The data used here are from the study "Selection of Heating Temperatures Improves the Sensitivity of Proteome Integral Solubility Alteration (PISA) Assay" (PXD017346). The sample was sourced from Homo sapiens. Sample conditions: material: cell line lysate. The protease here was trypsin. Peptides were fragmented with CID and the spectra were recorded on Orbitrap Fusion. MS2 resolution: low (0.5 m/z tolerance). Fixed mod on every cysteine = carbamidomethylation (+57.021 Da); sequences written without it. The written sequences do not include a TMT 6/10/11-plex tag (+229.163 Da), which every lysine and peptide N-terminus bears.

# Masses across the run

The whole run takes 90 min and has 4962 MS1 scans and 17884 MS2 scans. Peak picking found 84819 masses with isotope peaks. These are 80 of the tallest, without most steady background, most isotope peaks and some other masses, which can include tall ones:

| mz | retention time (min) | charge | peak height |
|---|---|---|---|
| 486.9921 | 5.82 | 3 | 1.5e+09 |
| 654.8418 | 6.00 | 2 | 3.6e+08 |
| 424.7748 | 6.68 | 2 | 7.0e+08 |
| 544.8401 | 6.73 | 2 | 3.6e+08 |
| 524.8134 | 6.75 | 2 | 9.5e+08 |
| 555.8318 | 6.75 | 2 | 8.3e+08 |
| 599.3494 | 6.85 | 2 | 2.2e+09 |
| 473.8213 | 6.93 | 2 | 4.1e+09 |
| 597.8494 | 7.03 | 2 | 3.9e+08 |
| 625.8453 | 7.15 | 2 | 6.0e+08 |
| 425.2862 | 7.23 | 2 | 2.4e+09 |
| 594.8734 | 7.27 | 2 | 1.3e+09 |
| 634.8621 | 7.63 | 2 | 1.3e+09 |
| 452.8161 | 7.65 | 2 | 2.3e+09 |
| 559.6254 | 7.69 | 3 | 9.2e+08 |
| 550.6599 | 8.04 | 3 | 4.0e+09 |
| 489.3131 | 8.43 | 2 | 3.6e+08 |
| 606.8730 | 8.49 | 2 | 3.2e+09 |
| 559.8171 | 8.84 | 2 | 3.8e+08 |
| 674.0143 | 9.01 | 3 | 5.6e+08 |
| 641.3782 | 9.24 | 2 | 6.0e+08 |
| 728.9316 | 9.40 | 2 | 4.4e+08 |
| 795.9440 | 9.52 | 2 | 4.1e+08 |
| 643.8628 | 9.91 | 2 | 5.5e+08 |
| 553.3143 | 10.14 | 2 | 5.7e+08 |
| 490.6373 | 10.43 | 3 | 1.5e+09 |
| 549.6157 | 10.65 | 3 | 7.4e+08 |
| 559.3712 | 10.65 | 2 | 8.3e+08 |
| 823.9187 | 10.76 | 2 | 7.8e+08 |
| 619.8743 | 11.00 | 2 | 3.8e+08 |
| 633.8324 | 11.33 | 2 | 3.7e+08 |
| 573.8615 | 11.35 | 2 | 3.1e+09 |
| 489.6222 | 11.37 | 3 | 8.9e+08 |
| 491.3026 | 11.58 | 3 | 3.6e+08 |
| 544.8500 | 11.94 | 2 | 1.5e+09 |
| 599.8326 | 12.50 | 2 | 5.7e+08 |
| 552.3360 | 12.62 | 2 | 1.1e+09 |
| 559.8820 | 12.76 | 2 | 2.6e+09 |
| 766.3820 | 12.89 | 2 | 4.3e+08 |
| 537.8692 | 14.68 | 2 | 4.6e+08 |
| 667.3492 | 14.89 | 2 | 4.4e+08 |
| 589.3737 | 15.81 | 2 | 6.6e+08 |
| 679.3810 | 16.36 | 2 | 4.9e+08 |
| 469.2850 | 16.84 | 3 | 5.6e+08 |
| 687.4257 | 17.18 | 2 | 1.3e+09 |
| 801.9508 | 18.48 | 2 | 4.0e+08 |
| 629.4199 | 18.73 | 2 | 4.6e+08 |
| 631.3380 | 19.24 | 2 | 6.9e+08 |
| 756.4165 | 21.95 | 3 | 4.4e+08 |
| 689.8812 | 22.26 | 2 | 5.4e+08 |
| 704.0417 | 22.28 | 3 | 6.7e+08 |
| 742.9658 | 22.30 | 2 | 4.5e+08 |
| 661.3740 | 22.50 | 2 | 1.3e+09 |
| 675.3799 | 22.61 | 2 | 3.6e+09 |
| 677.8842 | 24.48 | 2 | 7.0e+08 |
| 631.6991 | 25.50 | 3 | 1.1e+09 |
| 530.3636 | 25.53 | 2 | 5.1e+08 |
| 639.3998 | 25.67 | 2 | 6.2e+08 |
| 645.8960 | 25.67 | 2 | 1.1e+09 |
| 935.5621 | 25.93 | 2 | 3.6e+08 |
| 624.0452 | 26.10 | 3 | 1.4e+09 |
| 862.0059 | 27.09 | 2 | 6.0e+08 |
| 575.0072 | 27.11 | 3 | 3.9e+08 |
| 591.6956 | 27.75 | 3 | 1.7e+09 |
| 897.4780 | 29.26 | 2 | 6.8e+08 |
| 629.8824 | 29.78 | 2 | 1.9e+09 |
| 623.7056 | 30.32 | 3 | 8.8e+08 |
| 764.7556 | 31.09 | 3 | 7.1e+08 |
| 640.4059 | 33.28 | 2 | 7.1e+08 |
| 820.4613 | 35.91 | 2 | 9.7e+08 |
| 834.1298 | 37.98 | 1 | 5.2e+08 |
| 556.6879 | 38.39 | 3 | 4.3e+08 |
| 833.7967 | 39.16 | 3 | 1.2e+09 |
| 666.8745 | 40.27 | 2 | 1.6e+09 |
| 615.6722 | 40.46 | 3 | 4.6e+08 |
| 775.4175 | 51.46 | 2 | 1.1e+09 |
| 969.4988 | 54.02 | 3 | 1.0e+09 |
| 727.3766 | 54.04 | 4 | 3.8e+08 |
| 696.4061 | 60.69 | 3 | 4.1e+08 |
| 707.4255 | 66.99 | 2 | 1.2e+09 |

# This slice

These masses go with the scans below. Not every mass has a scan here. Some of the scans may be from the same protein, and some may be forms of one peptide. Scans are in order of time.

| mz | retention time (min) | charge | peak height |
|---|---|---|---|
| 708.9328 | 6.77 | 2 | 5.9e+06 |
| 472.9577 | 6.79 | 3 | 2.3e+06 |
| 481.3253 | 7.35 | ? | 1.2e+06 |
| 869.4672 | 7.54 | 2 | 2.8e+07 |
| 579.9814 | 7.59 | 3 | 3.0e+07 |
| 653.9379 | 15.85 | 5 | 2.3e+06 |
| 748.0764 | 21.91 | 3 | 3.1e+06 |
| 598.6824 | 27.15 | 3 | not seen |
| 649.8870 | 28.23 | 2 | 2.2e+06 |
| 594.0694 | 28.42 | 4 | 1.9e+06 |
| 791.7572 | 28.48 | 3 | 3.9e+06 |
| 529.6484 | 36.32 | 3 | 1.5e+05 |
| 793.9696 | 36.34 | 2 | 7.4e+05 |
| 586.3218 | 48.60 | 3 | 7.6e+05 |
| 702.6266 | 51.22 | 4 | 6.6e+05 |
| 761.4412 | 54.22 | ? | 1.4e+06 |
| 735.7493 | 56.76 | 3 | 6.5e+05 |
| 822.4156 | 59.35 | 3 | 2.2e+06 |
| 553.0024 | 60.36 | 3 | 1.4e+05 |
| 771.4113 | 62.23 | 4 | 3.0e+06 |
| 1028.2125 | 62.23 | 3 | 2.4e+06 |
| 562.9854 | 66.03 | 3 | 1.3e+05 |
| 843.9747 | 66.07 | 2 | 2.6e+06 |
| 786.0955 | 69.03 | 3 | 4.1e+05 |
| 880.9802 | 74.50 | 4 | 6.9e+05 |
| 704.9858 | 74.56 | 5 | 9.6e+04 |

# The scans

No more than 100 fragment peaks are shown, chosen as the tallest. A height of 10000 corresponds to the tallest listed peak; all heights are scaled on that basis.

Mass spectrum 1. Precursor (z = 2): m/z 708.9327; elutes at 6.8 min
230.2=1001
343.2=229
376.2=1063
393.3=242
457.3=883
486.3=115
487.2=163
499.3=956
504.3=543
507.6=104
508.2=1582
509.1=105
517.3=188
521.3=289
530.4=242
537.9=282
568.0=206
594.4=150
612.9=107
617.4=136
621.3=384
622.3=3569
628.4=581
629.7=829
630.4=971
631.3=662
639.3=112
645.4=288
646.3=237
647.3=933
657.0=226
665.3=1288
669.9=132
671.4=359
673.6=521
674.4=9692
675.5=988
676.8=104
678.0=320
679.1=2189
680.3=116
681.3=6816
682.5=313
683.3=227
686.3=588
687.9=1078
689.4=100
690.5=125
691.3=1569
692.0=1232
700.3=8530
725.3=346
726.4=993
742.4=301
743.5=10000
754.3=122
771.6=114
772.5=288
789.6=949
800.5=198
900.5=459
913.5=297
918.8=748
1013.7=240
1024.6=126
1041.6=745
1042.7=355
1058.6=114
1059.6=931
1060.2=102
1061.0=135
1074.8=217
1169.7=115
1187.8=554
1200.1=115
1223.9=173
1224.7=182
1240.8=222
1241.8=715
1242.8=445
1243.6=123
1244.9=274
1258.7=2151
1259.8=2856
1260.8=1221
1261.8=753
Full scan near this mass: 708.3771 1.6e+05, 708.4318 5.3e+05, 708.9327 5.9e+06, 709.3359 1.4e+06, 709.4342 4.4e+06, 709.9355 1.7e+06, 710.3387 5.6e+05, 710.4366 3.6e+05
Candidate peptides:
#1 LREDGIQK | very strong, 99%
Ion assignments: b1 (343.2), y1 (376.2), b6++ (457.3), b2 (499.3), y2 (504.3), y7++ (537.9), y3 (617.4), b3 (628.4), y4 (674.4), y4 isotope (675.5), parent-H2O++ (700.3), b4-H2O (725.3), b4-NH3 (726.4), b4 (743.5), y5 (789.6), y6-H2O (900.5), b6 (913.5), a7 (1013.7), b7 (1041.6), b7 isotope (1042.7)

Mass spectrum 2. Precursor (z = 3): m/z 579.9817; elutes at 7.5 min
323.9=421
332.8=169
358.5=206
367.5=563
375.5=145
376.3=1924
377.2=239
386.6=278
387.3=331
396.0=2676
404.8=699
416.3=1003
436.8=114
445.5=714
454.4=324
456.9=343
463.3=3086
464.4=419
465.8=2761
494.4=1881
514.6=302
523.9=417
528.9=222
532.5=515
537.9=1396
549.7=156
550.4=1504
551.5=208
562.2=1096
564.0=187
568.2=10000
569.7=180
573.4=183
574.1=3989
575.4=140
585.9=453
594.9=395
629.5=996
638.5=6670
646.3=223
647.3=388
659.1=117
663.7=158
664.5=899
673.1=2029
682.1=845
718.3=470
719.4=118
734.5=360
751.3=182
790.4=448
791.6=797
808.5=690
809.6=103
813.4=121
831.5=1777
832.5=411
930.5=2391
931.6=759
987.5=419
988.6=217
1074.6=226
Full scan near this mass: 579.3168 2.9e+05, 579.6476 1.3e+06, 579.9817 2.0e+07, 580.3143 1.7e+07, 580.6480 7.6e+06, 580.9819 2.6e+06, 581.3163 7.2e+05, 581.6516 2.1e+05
Candidate peptides:
#1 ETEELVGSNSSK | very strong, 99%
Ion assignments: y1 (376.3), y1 isotope (377.2), y6++ (404.8), b5++ (416.3), y7++ (454.4), y2 (463.3), y2 isotope (464.4), b6++ (465.8), b7++ (494.4), b8-H2O++ (528.9), b8++ (537.9), y3 (550.4), y3 isotope (551.5), parent-H2O+++ (574.1), b9-H2O++ (585.9), b9++ (594.9), b10-H2O++ (629.5), b10++ (638.5), y4-H2O (646.3), y4-NH3 (647.3), y4 (664.5), b11-H2O++ (673.1), b11++ or y11-NH3++ (682.1), b4 (718.3), b4 isotope (719.4), y5-NH3 (734.5), y6-H2O (790.4), y6 (808.5), y6 isotope (809.6), b5 (831.5), b5 isotope (832.5), b6 (930.5), b6 isotope (931.6), b7 (987.5), b7 isotope (988.6), b8 (1074.6)

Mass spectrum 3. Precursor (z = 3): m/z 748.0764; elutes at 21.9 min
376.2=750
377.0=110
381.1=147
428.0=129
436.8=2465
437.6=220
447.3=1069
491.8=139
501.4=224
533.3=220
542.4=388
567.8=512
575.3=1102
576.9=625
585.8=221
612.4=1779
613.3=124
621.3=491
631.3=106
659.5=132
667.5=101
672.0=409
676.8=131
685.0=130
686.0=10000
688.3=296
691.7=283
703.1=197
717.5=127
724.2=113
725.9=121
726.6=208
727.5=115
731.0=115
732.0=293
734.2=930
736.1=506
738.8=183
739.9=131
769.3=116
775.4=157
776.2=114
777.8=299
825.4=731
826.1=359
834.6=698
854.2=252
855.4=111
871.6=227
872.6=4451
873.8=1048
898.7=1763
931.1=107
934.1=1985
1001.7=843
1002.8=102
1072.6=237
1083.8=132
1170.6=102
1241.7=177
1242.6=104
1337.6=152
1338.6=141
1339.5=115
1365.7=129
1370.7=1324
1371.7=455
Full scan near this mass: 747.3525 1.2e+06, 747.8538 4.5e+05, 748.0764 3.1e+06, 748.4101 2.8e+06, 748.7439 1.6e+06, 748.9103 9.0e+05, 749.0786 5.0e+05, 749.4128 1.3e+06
Candidate peptides:
#1 MHILEETSAEPSLQAK | very strong, 99%
Ion assignments: y1 (376.2), y1 isotope (377.0), y6++ (436.8), y2 (447.3), y7++ (501.4), b7++ (542.4), y3 (575.3), b8-H2O++ (576.9), b8++ (585.8), b9-H2O++ (612.4), b9++ (621.3), b10++ (686.0), y4 (688.3), b11++ (734.2), b12++ (777.8), b13++ (834.6), y6 (872.6), y6 isotope (873.8), b14++ (898.7), b15++ (934.1), y7 (1001.7), y7 isotope (1002.8), y8 (1072.6), b8 (1170.6), b10 (1370.7)

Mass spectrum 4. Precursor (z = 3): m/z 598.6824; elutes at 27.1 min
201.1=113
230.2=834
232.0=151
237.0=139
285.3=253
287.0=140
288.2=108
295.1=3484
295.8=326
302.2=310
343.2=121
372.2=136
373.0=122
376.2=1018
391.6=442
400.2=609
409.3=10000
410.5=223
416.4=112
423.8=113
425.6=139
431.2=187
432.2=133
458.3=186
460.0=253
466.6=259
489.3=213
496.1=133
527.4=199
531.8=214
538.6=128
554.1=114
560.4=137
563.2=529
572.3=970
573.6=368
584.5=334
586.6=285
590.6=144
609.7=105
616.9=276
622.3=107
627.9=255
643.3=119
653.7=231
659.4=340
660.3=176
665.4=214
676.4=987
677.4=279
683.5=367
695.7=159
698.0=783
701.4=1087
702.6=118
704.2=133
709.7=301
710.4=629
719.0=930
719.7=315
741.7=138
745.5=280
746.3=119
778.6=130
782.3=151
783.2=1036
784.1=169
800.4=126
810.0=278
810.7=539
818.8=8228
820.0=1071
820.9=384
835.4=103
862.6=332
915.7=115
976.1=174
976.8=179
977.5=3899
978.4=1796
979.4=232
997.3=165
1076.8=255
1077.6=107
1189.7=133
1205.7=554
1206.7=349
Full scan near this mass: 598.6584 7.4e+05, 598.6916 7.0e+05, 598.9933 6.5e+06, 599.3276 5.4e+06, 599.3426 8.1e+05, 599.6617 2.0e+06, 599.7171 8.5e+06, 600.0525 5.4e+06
Candidate peptides:
#1 GIYLWDVEGRK | very strong, 99%
Ion assignments: y3++ (295.1), y1 (376.2), b2 (400.2), y5++ (409.3), b6++ (489.3), b3 (563.2), y3-NH3 (572.3), b4 (676.4), b4 isotope (677.4), y9++ (698.0), y4-NH3 or b10-NH3++ (701.4), y10-H2O++ (745.5), b5 (862.6), b6 (977.5), b6 isotope (978.4), b8 (1205.7), b8 isotope (1206.7)

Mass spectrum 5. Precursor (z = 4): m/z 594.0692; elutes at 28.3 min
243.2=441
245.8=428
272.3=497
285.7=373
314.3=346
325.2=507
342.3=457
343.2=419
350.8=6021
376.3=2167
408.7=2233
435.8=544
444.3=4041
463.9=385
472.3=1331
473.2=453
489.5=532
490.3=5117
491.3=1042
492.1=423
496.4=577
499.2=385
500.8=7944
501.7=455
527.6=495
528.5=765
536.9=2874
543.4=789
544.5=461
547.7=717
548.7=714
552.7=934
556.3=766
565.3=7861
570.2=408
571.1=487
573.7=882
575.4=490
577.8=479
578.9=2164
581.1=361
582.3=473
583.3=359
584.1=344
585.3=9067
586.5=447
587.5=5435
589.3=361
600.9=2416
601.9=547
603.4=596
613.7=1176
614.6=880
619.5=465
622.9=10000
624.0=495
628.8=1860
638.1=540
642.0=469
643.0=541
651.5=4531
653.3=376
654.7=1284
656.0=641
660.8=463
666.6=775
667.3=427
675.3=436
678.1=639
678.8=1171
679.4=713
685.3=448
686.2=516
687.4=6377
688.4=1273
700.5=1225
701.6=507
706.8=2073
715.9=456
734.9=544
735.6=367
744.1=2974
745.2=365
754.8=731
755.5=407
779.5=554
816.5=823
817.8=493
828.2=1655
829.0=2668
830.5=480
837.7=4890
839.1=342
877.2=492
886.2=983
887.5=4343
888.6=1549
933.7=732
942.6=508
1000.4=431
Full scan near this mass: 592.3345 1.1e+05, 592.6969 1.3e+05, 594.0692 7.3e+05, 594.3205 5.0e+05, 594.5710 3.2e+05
Candidate peptides:
#1 EAISDAALEATENEPLNK | very strong, 99%
Ion assignments: y4++ (350.8), y1 (376.3), y2-H2O or y6++ (472.3), y2 (490.3), y2 isotope (491.3), y7++ (536.9), b3 (543.4), b9++ (565.3), y3-H2O (585.3), y8++ (587.5), b10++ (600.9), y3 (603.4), y9++ (622.9), b11++ (651.5), y10++ (687.4), y4 (700.5), y4 isotope (701.6), b12-H2O++ (706.8), y11++ (744.1), b6 (816.5), b14++ (837.7), b15++ (886.2), b7 (887.5), b7 isotope (888.6)

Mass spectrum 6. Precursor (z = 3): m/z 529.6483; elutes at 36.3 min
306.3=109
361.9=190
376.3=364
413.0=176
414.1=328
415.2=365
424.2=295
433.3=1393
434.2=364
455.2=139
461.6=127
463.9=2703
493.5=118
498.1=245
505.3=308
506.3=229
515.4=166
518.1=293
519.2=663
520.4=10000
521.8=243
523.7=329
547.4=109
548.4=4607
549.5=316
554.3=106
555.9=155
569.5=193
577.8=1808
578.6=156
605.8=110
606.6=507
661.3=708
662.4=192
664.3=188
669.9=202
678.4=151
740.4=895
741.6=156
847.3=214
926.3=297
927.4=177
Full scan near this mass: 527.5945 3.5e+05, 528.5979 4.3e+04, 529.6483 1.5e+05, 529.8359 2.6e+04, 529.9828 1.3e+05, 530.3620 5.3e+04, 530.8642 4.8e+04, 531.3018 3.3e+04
Candidate peptides:
#1 LAPTQWLDGK | very strong, 99%
Ion assignments: y1 (376.3), b2 (414.1), y5++ (424.2), y2 (433.3), y2 isotope (434.2), b6++ (463.9), b7++ (520.4), parent-H2O+++ (523.7), y3 (548.4), y3 isotope (549.5), b8++ (577.8), y4 (661.3), y4 isotope (662.4), b5 (740.4), b5 isotope (741.6), y5 (847.3)

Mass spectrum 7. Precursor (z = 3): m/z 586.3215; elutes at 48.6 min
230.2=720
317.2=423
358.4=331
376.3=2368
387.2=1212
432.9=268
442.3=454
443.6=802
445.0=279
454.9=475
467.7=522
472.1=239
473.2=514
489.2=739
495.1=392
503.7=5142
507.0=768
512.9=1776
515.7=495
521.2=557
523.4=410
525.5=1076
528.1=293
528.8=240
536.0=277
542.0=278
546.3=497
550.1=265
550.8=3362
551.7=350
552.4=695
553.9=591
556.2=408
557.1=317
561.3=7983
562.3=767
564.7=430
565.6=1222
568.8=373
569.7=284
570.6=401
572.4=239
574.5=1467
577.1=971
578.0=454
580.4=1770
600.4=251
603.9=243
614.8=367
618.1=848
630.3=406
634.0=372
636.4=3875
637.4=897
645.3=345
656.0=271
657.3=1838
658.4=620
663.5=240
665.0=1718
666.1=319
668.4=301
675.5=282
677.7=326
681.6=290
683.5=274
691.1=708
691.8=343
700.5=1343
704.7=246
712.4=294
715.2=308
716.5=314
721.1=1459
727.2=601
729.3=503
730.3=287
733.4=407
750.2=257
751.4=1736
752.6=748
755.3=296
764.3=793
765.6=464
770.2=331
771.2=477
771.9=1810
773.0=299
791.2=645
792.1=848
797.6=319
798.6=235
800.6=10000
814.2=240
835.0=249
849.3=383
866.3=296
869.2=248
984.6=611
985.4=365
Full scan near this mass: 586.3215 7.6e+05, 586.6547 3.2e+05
Candidate peptides: no reliable match

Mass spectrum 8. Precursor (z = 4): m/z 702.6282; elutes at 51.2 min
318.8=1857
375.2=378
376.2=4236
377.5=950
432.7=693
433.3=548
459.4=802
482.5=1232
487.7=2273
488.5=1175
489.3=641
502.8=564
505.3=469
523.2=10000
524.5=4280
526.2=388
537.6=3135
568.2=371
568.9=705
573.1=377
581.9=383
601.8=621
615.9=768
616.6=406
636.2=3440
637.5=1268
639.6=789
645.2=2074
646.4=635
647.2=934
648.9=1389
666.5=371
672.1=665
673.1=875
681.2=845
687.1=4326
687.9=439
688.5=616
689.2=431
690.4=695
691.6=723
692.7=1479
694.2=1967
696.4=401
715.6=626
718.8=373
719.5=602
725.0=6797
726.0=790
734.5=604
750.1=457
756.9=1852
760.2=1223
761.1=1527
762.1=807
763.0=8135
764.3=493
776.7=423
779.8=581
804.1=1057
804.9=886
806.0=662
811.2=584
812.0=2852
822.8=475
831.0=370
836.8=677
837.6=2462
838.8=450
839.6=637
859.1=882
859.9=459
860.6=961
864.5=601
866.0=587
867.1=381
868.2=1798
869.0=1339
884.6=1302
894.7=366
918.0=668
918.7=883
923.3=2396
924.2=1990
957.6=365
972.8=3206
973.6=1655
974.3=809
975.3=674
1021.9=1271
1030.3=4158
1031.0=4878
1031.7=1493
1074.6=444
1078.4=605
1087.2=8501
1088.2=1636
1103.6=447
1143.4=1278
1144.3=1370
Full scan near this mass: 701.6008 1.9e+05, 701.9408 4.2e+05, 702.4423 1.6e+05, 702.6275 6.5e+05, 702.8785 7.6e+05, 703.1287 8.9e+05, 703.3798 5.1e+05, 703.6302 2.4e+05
Candidate peptides:
#1 SSEIEQAVQSLDRN[Deamidated]GVDLLM[Oxidation]K | weak, 50%
#2 SSEIEQAVQ[Deamidated]SLDRNGVDLLM[Oxidation]K | very weak, 5%
#3 SSEIEQ[Deamidated]AVQSLDRNGVDLLM[Oxidation]K | very weak, 5%
#4 none of these | weak, 40%
The site of the modification is ambiguous.
Ion assignments (first sequence): y3++ (318.8), y1 (376.2), y6++ (482.5), y2 (523.2), y3 (636.2), b10++ (645.2), y12++ (804.1), y5 (864.5), y13++ (868.2), b15++ (923.3), b16++ (972.8), b7 (974.3), b17++ (1030.3), b19++ (1143.4)

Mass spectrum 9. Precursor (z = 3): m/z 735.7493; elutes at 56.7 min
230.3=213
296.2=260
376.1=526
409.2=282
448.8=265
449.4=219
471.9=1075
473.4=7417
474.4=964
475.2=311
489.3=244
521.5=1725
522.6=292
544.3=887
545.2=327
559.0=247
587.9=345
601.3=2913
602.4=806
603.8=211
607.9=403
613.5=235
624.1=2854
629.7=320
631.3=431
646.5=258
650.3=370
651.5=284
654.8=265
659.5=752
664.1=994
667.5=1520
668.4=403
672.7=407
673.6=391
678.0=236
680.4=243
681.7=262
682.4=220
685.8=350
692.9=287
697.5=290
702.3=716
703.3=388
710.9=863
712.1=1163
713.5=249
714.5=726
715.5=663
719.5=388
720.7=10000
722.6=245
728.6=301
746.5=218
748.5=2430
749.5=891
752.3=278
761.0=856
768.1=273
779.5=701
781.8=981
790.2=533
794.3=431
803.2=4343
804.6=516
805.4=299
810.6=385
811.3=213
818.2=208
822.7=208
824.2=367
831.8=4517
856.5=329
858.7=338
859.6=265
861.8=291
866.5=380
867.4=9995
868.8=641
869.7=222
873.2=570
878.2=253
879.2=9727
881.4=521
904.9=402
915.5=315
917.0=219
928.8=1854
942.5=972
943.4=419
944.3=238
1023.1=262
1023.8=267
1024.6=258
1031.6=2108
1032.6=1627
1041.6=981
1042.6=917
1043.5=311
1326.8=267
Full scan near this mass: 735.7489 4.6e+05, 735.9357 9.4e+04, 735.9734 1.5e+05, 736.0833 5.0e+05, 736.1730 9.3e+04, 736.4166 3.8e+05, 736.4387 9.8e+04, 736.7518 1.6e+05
Candidate peptides:
#1 AFLNENLPESIFGAPK | very strong, 99%
Ion assignments: y2 (473.4), y2 isotope (474.4), y3 (544.3), y3 isotope (545.2), y9++ (587.9), y4 (601.3), y4 isotope (602.4), b10-H2O++ (664.1), b11-H2O++ (720.7), y5 (748.5), y5 isotope (749.5), b12++ (803.2), b5 (804.6), b13++ (831.8), b14++ (867.4), y14++ (879.2), b15++ (915.5), b7 (1031.6), b7 isotope (1032.6)

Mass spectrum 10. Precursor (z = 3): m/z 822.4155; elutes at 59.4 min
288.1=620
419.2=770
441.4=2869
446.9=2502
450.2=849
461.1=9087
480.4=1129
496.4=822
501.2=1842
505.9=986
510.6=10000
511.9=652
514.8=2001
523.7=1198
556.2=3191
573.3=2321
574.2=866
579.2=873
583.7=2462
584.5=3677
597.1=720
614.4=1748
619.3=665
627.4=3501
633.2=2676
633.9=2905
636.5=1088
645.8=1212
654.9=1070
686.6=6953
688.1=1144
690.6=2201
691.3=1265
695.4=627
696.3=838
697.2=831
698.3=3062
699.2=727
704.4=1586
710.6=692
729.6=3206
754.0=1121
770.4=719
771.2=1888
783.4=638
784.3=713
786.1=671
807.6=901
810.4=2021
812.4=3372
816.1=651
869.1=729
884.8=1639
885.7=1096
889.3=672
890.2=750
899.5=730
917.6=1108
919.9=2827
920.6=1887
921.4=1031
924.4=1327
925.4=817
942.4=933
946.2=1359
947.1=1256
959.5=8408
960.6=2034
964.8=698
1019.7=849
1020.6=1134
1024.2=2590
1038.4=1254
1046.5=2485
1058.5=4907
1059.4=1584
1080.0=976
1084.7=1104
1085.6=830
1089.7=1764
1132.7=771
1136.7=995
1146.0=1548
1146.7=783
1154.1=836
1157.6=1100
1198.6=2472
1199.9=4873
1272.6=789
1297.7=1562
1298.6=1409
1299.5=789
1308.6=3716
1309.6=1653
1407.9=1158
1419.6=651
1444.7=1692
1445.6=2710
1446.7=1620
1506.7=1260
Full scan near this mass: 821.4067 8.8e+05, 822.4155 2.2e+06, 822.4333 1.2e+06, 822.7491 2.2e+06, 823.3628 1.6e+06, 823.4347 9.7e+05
Candidate peptides:
#1 AAELDSTEFDVVFNAAHMLR | very strong, 99%
Ion assignments: y2 (288.1), y3 (419.2), y8++ (480.4), b3 (501.2), y4 (556.2), y10++ (579.2), b4 (614.4), y5 (627.4), b10-H2O++ (645.8), b10++ (654.9), b11-H2O++ (695.4), y6 (698.3), y6 isotope (699.2), b11++ (704.4), y12++ (710.6), b12++ (754.0), y7 (812.4), y15++ (869.1), b7-H2O (899.5), b7 or y16-H2O++ (917.6), b15++ (919.9), y8-NH3 (942.4), y8 (959.5), y8 isotope (960.6), b17++ (1024.2), b8 (1046.5), y9 (1058.5), y9 isotope (1059.4), b18++ (1089.7), b19++ (1146.0), y10 (1157.6), y11 (1272.6), b10 (1308.6), b10 isotope (1309.6), y12 (1419.6), b12 (1506.7)

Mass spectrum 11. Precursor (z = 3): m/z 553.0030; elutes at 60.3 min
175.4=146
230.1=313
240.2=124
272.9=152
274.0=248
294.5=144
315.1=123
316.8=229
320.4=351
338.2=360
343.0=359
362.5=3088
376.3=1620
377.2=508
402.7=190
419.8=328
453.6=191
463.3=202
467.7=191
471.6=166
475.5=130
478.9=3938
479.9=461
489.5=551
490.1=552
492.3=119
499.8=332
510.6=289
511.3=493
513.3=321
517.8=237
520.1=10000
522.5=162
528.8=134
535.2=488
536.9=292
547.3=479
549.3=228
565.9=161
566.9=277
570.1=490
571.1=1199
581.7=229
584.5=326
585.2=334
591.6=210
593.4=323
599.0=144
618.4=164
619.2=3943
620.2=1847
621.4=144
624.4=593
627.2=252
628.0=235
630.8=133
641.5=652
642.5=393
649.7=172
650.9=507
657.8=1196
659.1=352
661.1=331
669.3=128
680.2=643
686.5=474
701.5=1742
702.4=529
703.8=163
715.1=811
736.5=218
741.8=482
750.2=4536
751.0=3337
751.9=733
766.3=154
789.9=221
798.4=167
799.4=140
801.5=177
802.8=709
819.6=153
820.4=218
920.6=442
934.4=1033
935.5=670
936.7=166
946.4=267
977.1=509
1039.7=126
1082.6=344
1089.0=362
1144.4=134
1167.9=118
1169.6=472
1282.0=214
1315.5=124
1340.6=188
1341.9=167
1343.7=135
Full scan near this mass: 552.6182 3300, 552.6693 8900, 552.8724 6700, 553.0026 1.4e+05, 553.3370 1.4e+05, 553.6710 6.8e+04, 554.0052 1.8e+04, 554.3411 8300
Candidate peptides:
#1 LFEISDIVIK + a sodium ion in place of a proton (+21.982 Da) (site open) | strong, 90%
Ion assignments: y1 (376.3), y1 isotope (377.2), y5++ (419.8), y6++ (463.3), b6++ (478.9), y2 (489.5), b2 (490.1), y7++ (520.1), b7++ (535.2), y8++ (584.5), b3 (619.2), b3 isotope (620.2), b9++ (641.5), y9++ (657.8), y4 (701.5), y4 isotope (702.4)

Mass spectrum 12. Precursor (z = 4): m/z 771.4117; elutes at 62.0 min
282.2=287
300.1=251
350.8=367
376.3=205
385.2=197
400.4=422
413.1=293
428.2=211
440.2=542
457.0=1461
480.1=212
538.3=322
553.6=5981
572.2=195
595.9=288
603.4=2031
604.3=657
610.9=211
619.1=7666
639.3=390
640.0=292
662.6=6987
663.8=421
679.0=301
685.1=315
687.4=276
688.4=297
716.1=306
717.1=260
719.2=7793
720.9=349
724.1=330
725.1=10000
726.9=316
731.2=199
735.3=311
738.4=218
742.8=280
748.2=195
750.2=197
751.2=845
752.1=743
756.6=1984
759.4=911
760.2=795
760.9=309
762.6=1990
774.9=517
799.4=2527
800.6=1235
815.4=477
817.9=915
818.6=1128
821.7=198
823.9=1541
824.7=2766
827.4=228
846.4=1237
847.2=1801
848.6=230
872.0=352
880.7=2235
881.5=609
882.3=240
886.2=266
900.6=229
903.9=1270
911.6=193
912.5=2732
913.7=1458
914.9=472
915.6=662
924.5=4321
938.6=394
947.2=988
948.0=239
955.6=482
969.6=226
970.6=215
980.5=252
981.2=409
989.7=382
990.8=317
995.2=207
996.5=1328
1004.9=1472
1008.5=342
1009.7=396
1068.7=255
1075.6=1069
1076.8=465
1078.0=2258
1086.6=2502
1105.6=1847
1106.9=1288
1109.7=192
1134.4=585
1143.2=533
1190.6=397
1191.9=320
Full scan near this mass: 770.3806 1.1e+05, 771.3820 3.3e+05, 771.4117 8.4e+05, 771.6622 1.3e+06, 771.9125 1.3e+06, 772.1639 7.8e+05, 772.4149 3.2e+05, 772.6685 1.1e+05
Candidate peptides:
#1 PLYPVIYDSNGVVLSMPPIINGDHSR | very strong, 99%
Ion assignments: b2 (440.2), b6++ (457.0), y10++ (553.6), b3 (603.4), b3 isotope (604.3), y11++ (619.1), y12++ (662.6), y6 (685.1), y13++ (719.2), b11++ (725.1), y14-H2O++ (759.4), b5 (799.4), b5 isotope (800.6), y15++ (817.9), b13++ (823.9), y16++ (846.4), b14++ (880.7), y17++ (903.9), b6 (912.5), b6 isotope (913.7), y18++ (947.2), y19++ (1004.9), y9 (1008.5), b7 (1075.6), b7 isotope (1076.8), y10 (1105.6), b8 (1190.6)

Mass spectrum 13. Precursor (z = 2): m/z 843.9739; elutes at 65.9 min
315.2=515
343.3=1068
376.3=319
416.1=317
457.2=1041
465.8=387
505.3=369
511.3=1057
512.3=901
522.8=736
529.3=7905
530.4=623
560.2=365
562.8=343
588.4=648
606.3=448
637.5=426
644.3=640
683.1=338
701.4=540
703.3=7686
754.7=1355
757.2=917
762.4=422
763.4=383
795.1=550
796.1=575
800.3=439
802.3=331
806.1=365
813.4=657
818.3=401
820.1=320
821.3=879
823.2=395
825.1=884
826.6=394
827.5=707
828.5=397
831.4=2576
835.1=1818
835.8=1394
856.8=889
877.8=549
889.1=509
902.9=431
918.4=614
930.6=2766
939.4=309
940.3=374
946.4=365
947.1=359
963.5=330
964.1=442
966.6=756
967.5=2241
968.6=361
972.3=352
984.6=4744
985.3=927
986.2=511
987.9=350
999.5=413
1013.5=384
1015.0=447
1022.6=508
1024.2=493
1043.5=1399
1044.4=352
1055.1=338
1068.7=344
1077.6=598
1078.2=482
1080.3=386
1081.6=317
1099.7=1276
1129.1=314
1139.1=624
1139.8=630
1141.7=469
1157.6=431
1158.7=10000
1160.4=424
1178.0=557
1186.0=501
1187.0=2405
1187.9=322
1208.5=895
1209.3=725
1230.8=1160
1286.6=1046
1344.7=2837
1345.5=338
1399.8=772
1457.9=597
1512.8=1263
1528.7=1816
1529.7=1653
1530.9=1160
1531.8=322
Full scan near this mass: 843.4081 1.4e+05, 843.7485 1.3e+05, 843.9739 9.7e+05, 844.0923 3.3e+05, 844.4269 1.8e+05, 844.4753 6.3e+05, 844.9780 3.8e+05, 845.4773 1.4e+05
Candidate peptides:
#1 LNMDQVLDQILR | very strong, 99%
Ion assignments: a1 (315.2), b1 (343.3), b2 (457.2), y4-H2O (511.3), y4 (529.3), y4 isotope (530.4), b3 (588.4), y5 (644.3), b4 (703.3), b5-H2O (813.4), b5 (831.4), parent-H2O++ (835.1), b6 (930.6), y8-H2O (966.6), y8-NH3 (967.5), y8-NH3 isotope (968.6), y8 (984.6), b7 (1043.5), b7 isotope (1044.4), y9-H2O (1081.6), y9 (1099.7), b8 (1158.7), y10 (1230.8), b9 (1286.6), y11 (1344.7), b10 (1399.8), b11 (1512.8)

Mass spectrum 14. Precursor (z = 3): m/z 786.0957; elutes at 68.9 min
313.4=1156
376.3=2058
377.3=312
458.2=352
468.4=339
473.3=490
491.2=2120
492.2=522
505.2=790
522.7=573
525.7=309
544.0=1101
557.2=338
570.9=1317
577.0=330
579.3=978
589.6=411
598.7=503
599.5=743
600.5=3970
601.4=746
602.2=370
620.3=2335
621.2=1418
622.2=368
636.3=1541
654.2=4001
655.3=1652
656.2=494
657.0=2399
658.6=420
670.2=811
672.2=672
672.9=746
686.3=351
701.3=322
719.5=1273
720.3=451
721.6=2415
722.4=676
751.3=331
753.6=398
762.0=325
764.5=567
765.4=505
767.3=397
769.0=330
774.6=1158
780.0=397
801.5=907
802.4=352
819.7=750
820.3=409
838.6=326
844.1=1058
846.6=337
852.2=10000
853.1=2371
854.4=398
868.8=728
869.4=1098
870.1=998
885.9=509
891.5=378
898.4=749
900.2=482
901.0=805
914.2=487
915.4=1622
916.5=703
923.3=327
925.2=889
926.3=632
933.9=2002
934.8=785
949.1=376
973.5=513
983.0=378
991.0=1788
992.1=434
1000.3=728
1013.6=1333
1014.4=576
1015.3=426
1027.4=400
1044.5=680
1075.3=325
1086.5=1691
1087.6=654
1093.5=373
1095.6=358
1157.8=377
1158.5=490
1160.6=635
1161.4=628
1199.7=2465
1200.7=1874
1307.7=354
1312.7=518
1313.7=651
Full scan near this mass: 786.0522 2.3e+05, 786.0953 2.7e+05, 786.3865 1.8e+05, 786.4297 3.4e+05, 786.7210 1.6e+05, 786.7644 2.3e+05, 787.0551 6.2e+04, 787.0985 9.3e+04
Candidate peptides:
#1 LLADTDDLILENFYDK | very strong, 99%
Ion assignments: y1 (376.3), y1 isotope (377.3), y2 (491.2), y2 isotope (492.2), b8++ (544.0), y7++ (579.3), b9++ (600.5), y3-H2O or y8++ (636.3), y3 (654.2), y3 isotope (655.3), b10++ (657.0), b11++ (721.6), y4 (801.5), y4 isotope (802.4), b13++ (852.2), y5-NH3 (898.4), y5 (915.4), y5 isotope (916.5), b14++ (933.9), b7 (973.5), b15++ (991.0), y6-NH3 (1027.4), y6 (1044.5), b8 (1086.5), b8 isotope (1087.6), b9 (1199.7), b9 isotope (1200.7), b10 (1312.7)

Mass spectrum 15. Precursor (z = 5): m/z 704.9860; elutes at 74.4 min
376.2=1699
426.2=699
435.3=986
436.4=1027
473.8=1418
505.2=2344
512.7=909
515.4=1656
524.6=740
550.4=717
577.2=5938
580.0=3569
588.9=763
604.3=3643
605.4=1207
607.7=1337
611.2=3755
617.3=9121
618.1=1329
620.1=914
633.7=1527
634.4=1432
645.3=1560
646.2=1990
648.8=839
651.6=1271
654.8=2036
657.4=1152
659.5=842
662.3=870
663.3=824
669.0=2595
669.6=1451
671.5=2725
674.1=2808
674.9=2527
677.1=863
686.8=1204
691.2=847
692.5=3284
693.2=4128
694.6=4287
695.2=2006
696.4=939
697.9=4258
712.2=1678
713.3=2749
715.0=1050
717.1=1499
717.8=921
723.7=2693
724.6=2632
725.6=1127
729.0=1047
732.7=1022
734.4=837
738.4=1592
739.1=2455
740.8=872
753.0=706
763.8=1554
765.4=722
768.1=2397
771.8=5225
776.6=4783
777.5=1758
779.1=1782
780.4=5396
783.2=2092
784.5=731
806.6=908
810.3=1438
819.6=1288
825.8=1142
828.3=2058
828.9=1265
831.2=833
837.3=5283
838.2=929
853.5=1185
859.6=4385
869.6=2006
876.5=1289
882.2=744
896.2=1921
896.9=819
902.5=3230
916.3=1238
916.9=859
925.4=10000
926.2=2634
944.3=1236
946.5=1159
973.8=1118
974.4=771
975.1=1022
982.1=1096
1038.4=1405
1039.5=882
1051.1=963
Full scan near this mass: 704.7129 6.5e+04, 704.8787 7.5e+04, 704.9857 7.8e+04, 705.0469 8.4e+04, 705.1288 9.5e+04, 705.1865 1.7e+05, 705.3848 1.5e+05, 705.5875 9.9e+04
Candidate peptides:
#1 AIEQFQTENGVLLPSLQSALPFLDLHGTPR | strong, 90%
Ion assignments: b8++ (588.9), y17+++ (617.3), b4 (671.5), y19+++ (692.5), y16++ (876.5), y17++ (925.4), b6 (946.5)

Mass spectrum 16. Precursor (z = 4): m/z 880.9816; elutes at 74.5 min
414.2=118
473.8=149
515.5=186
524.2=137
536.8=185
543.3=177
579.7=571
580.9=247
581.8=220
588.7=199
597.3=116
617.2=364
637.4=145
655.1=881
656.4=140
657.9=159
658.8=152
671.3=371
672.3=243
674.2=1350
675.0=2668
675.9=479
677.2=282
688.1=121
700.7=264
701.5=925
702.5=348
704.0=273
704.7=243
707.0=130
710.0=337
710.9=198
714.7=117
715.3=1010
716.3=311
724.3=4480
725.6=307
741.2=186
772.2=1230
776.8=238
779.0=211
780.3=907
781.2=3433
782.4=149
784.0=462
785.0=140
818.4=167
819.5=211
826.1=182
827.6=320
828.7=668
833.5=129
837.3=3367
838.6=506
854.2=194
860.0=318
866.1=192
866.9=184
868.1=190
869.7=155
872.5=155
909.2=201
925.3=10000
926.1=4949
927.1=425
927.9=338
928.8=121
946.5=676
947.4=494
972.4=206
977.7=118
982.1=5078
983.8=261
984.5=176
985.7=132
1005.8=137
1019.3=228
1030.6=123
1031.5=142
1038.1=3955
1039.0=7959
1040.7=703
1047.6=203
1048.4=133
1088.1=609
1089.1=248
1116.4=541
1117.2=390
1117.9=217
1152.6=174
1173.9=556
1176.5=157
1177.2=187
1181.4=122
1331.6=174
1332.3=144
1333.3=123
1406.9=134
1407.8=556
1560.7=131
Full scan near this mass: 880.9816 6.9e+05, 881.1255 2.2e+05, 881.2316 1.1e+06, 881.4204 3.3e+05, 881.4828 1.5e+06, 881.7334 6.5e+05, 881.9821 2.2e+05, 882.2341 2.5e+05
The same neutral mass as scan 15, in a different charge state and at about the same time. Shared peaks include that scan's b4, b6 and y17++.
Candidate peptides:
#1 AIEQFQTENGVLLPSLQSALPFLDLHGTPR | strong, 90%
Ion assignments: y18+++ (655.1), b4 (671.3), b10++ (674.2), b12++ (780.3), b13++ (837.3), y17++ (925.3), b6 (946.5), b6 isotope (947.4), y19++ (1038.1), b17-H2O++ (1040.7), b7 (1047.6), b7 isotope (1048.4), y21++ (1116.4)

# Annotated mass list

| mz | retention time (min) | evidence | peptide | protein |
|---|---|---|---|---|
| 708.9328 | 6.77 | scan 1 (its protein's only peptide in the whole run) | LREDGIQK | AIP (rests on one peptide) |
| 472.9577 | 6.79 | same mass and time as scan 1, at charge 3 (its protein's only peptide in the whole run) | LREDGIQK | AIP (rests on one peptide) |
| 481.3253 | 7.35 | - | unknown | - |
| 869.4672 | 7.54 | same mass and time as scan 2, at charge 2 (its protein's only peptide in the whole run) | ETEELVGSNSSK | PPP4R2 (rests on one peptide) |
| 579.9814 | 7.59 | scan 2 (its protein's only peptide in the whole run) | ETEELVGSNSSK | PPP4R2 (rests on one peptide) |
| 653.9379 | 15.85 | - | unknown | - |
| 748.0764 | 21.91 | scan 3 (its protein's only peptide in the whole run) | MHILEETSAEPSLQAK | MRTFA (rests on one peptide) |
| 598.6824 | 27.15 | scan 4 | GIYLWDVEGRK | OAT |
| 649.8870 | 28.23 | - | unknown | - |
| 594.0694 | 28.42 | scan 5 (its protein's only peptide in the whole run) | EAISDAALEATENEPLNK | ZNF638 (rests on one peptide) |
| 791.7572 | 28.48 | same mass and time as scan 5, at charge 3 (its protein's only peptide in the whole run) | EAISDAALEATENEPLNK | ZNF638 (rests on one peptide) |
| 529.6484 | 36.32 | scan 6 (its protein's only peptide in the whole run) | LAPTQWLDGK | PPIL1 (rests on one peptide) |
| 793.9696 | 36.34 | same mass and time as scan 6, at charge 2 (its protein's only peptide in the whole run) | LAPTQWLDGK | PPIL1 (rests on one peptide) |
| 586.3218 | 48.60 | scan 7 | unknown | - |
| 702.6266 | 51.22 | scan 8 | SSEIEQAVQSLDRN[Deamidated]GVDLLM[Oxidation]K (only a guess) | ARPC5L, if the peptide is right |
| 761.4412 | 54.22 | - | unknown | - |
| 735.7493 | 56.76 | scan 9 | AFLNENLPESIFGAPK | SF3B3 |
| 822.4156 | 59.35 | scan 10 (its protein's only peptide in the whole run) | AAELDSTEFDVVFNAAHMLR | TMTC2 (rests on one peptide) |
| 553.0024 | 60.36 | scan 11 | LFEISDIVIK + a sodium ion in place of a proton (+21.982 Da) (site open) | FARSB |
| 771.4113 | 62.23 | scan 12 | PLYPVIYDSNGVVLSMPPIINGDHSR | FARSB |
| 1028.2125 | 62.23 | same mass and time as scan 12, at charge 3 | PLYPVIYDSNGVVLSMPPIINGDHSR | FARSB |
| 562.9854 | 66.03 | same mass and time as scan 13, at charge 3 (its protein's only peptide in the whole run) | LNMDQVLDQILR | FBXO38 (rests on one peptide) |
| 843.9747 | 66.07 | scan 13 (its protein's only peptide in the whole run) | LNMDQVLDQILR | FBXO38 (rests on one peptide) |
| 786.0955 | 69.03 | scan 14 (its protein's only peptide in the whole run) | LLADTDDLILENFYDK | CLGN (rests on one peptide) |
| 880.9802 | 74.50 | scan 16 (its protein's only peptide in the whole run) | AIEQFQTENGVLLPSLQSALPFLDLHGTPR | NELFB (or a close relative) (rests on one peptide) |
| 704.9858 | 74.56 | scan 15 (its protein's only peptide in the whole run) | AIEQFQTENGVLLPSLQSALPFLDLHGTPR | NELFB (or a close relative) (rests on one peptide) |

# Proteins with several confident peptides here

- Scans 11 and 12: 2 peptides of Phenylalanine--tRNA ligase beta subunit (FARSB, Q9NSD9). These scans cover residues 218-243 and 474-483 of its 589 residues.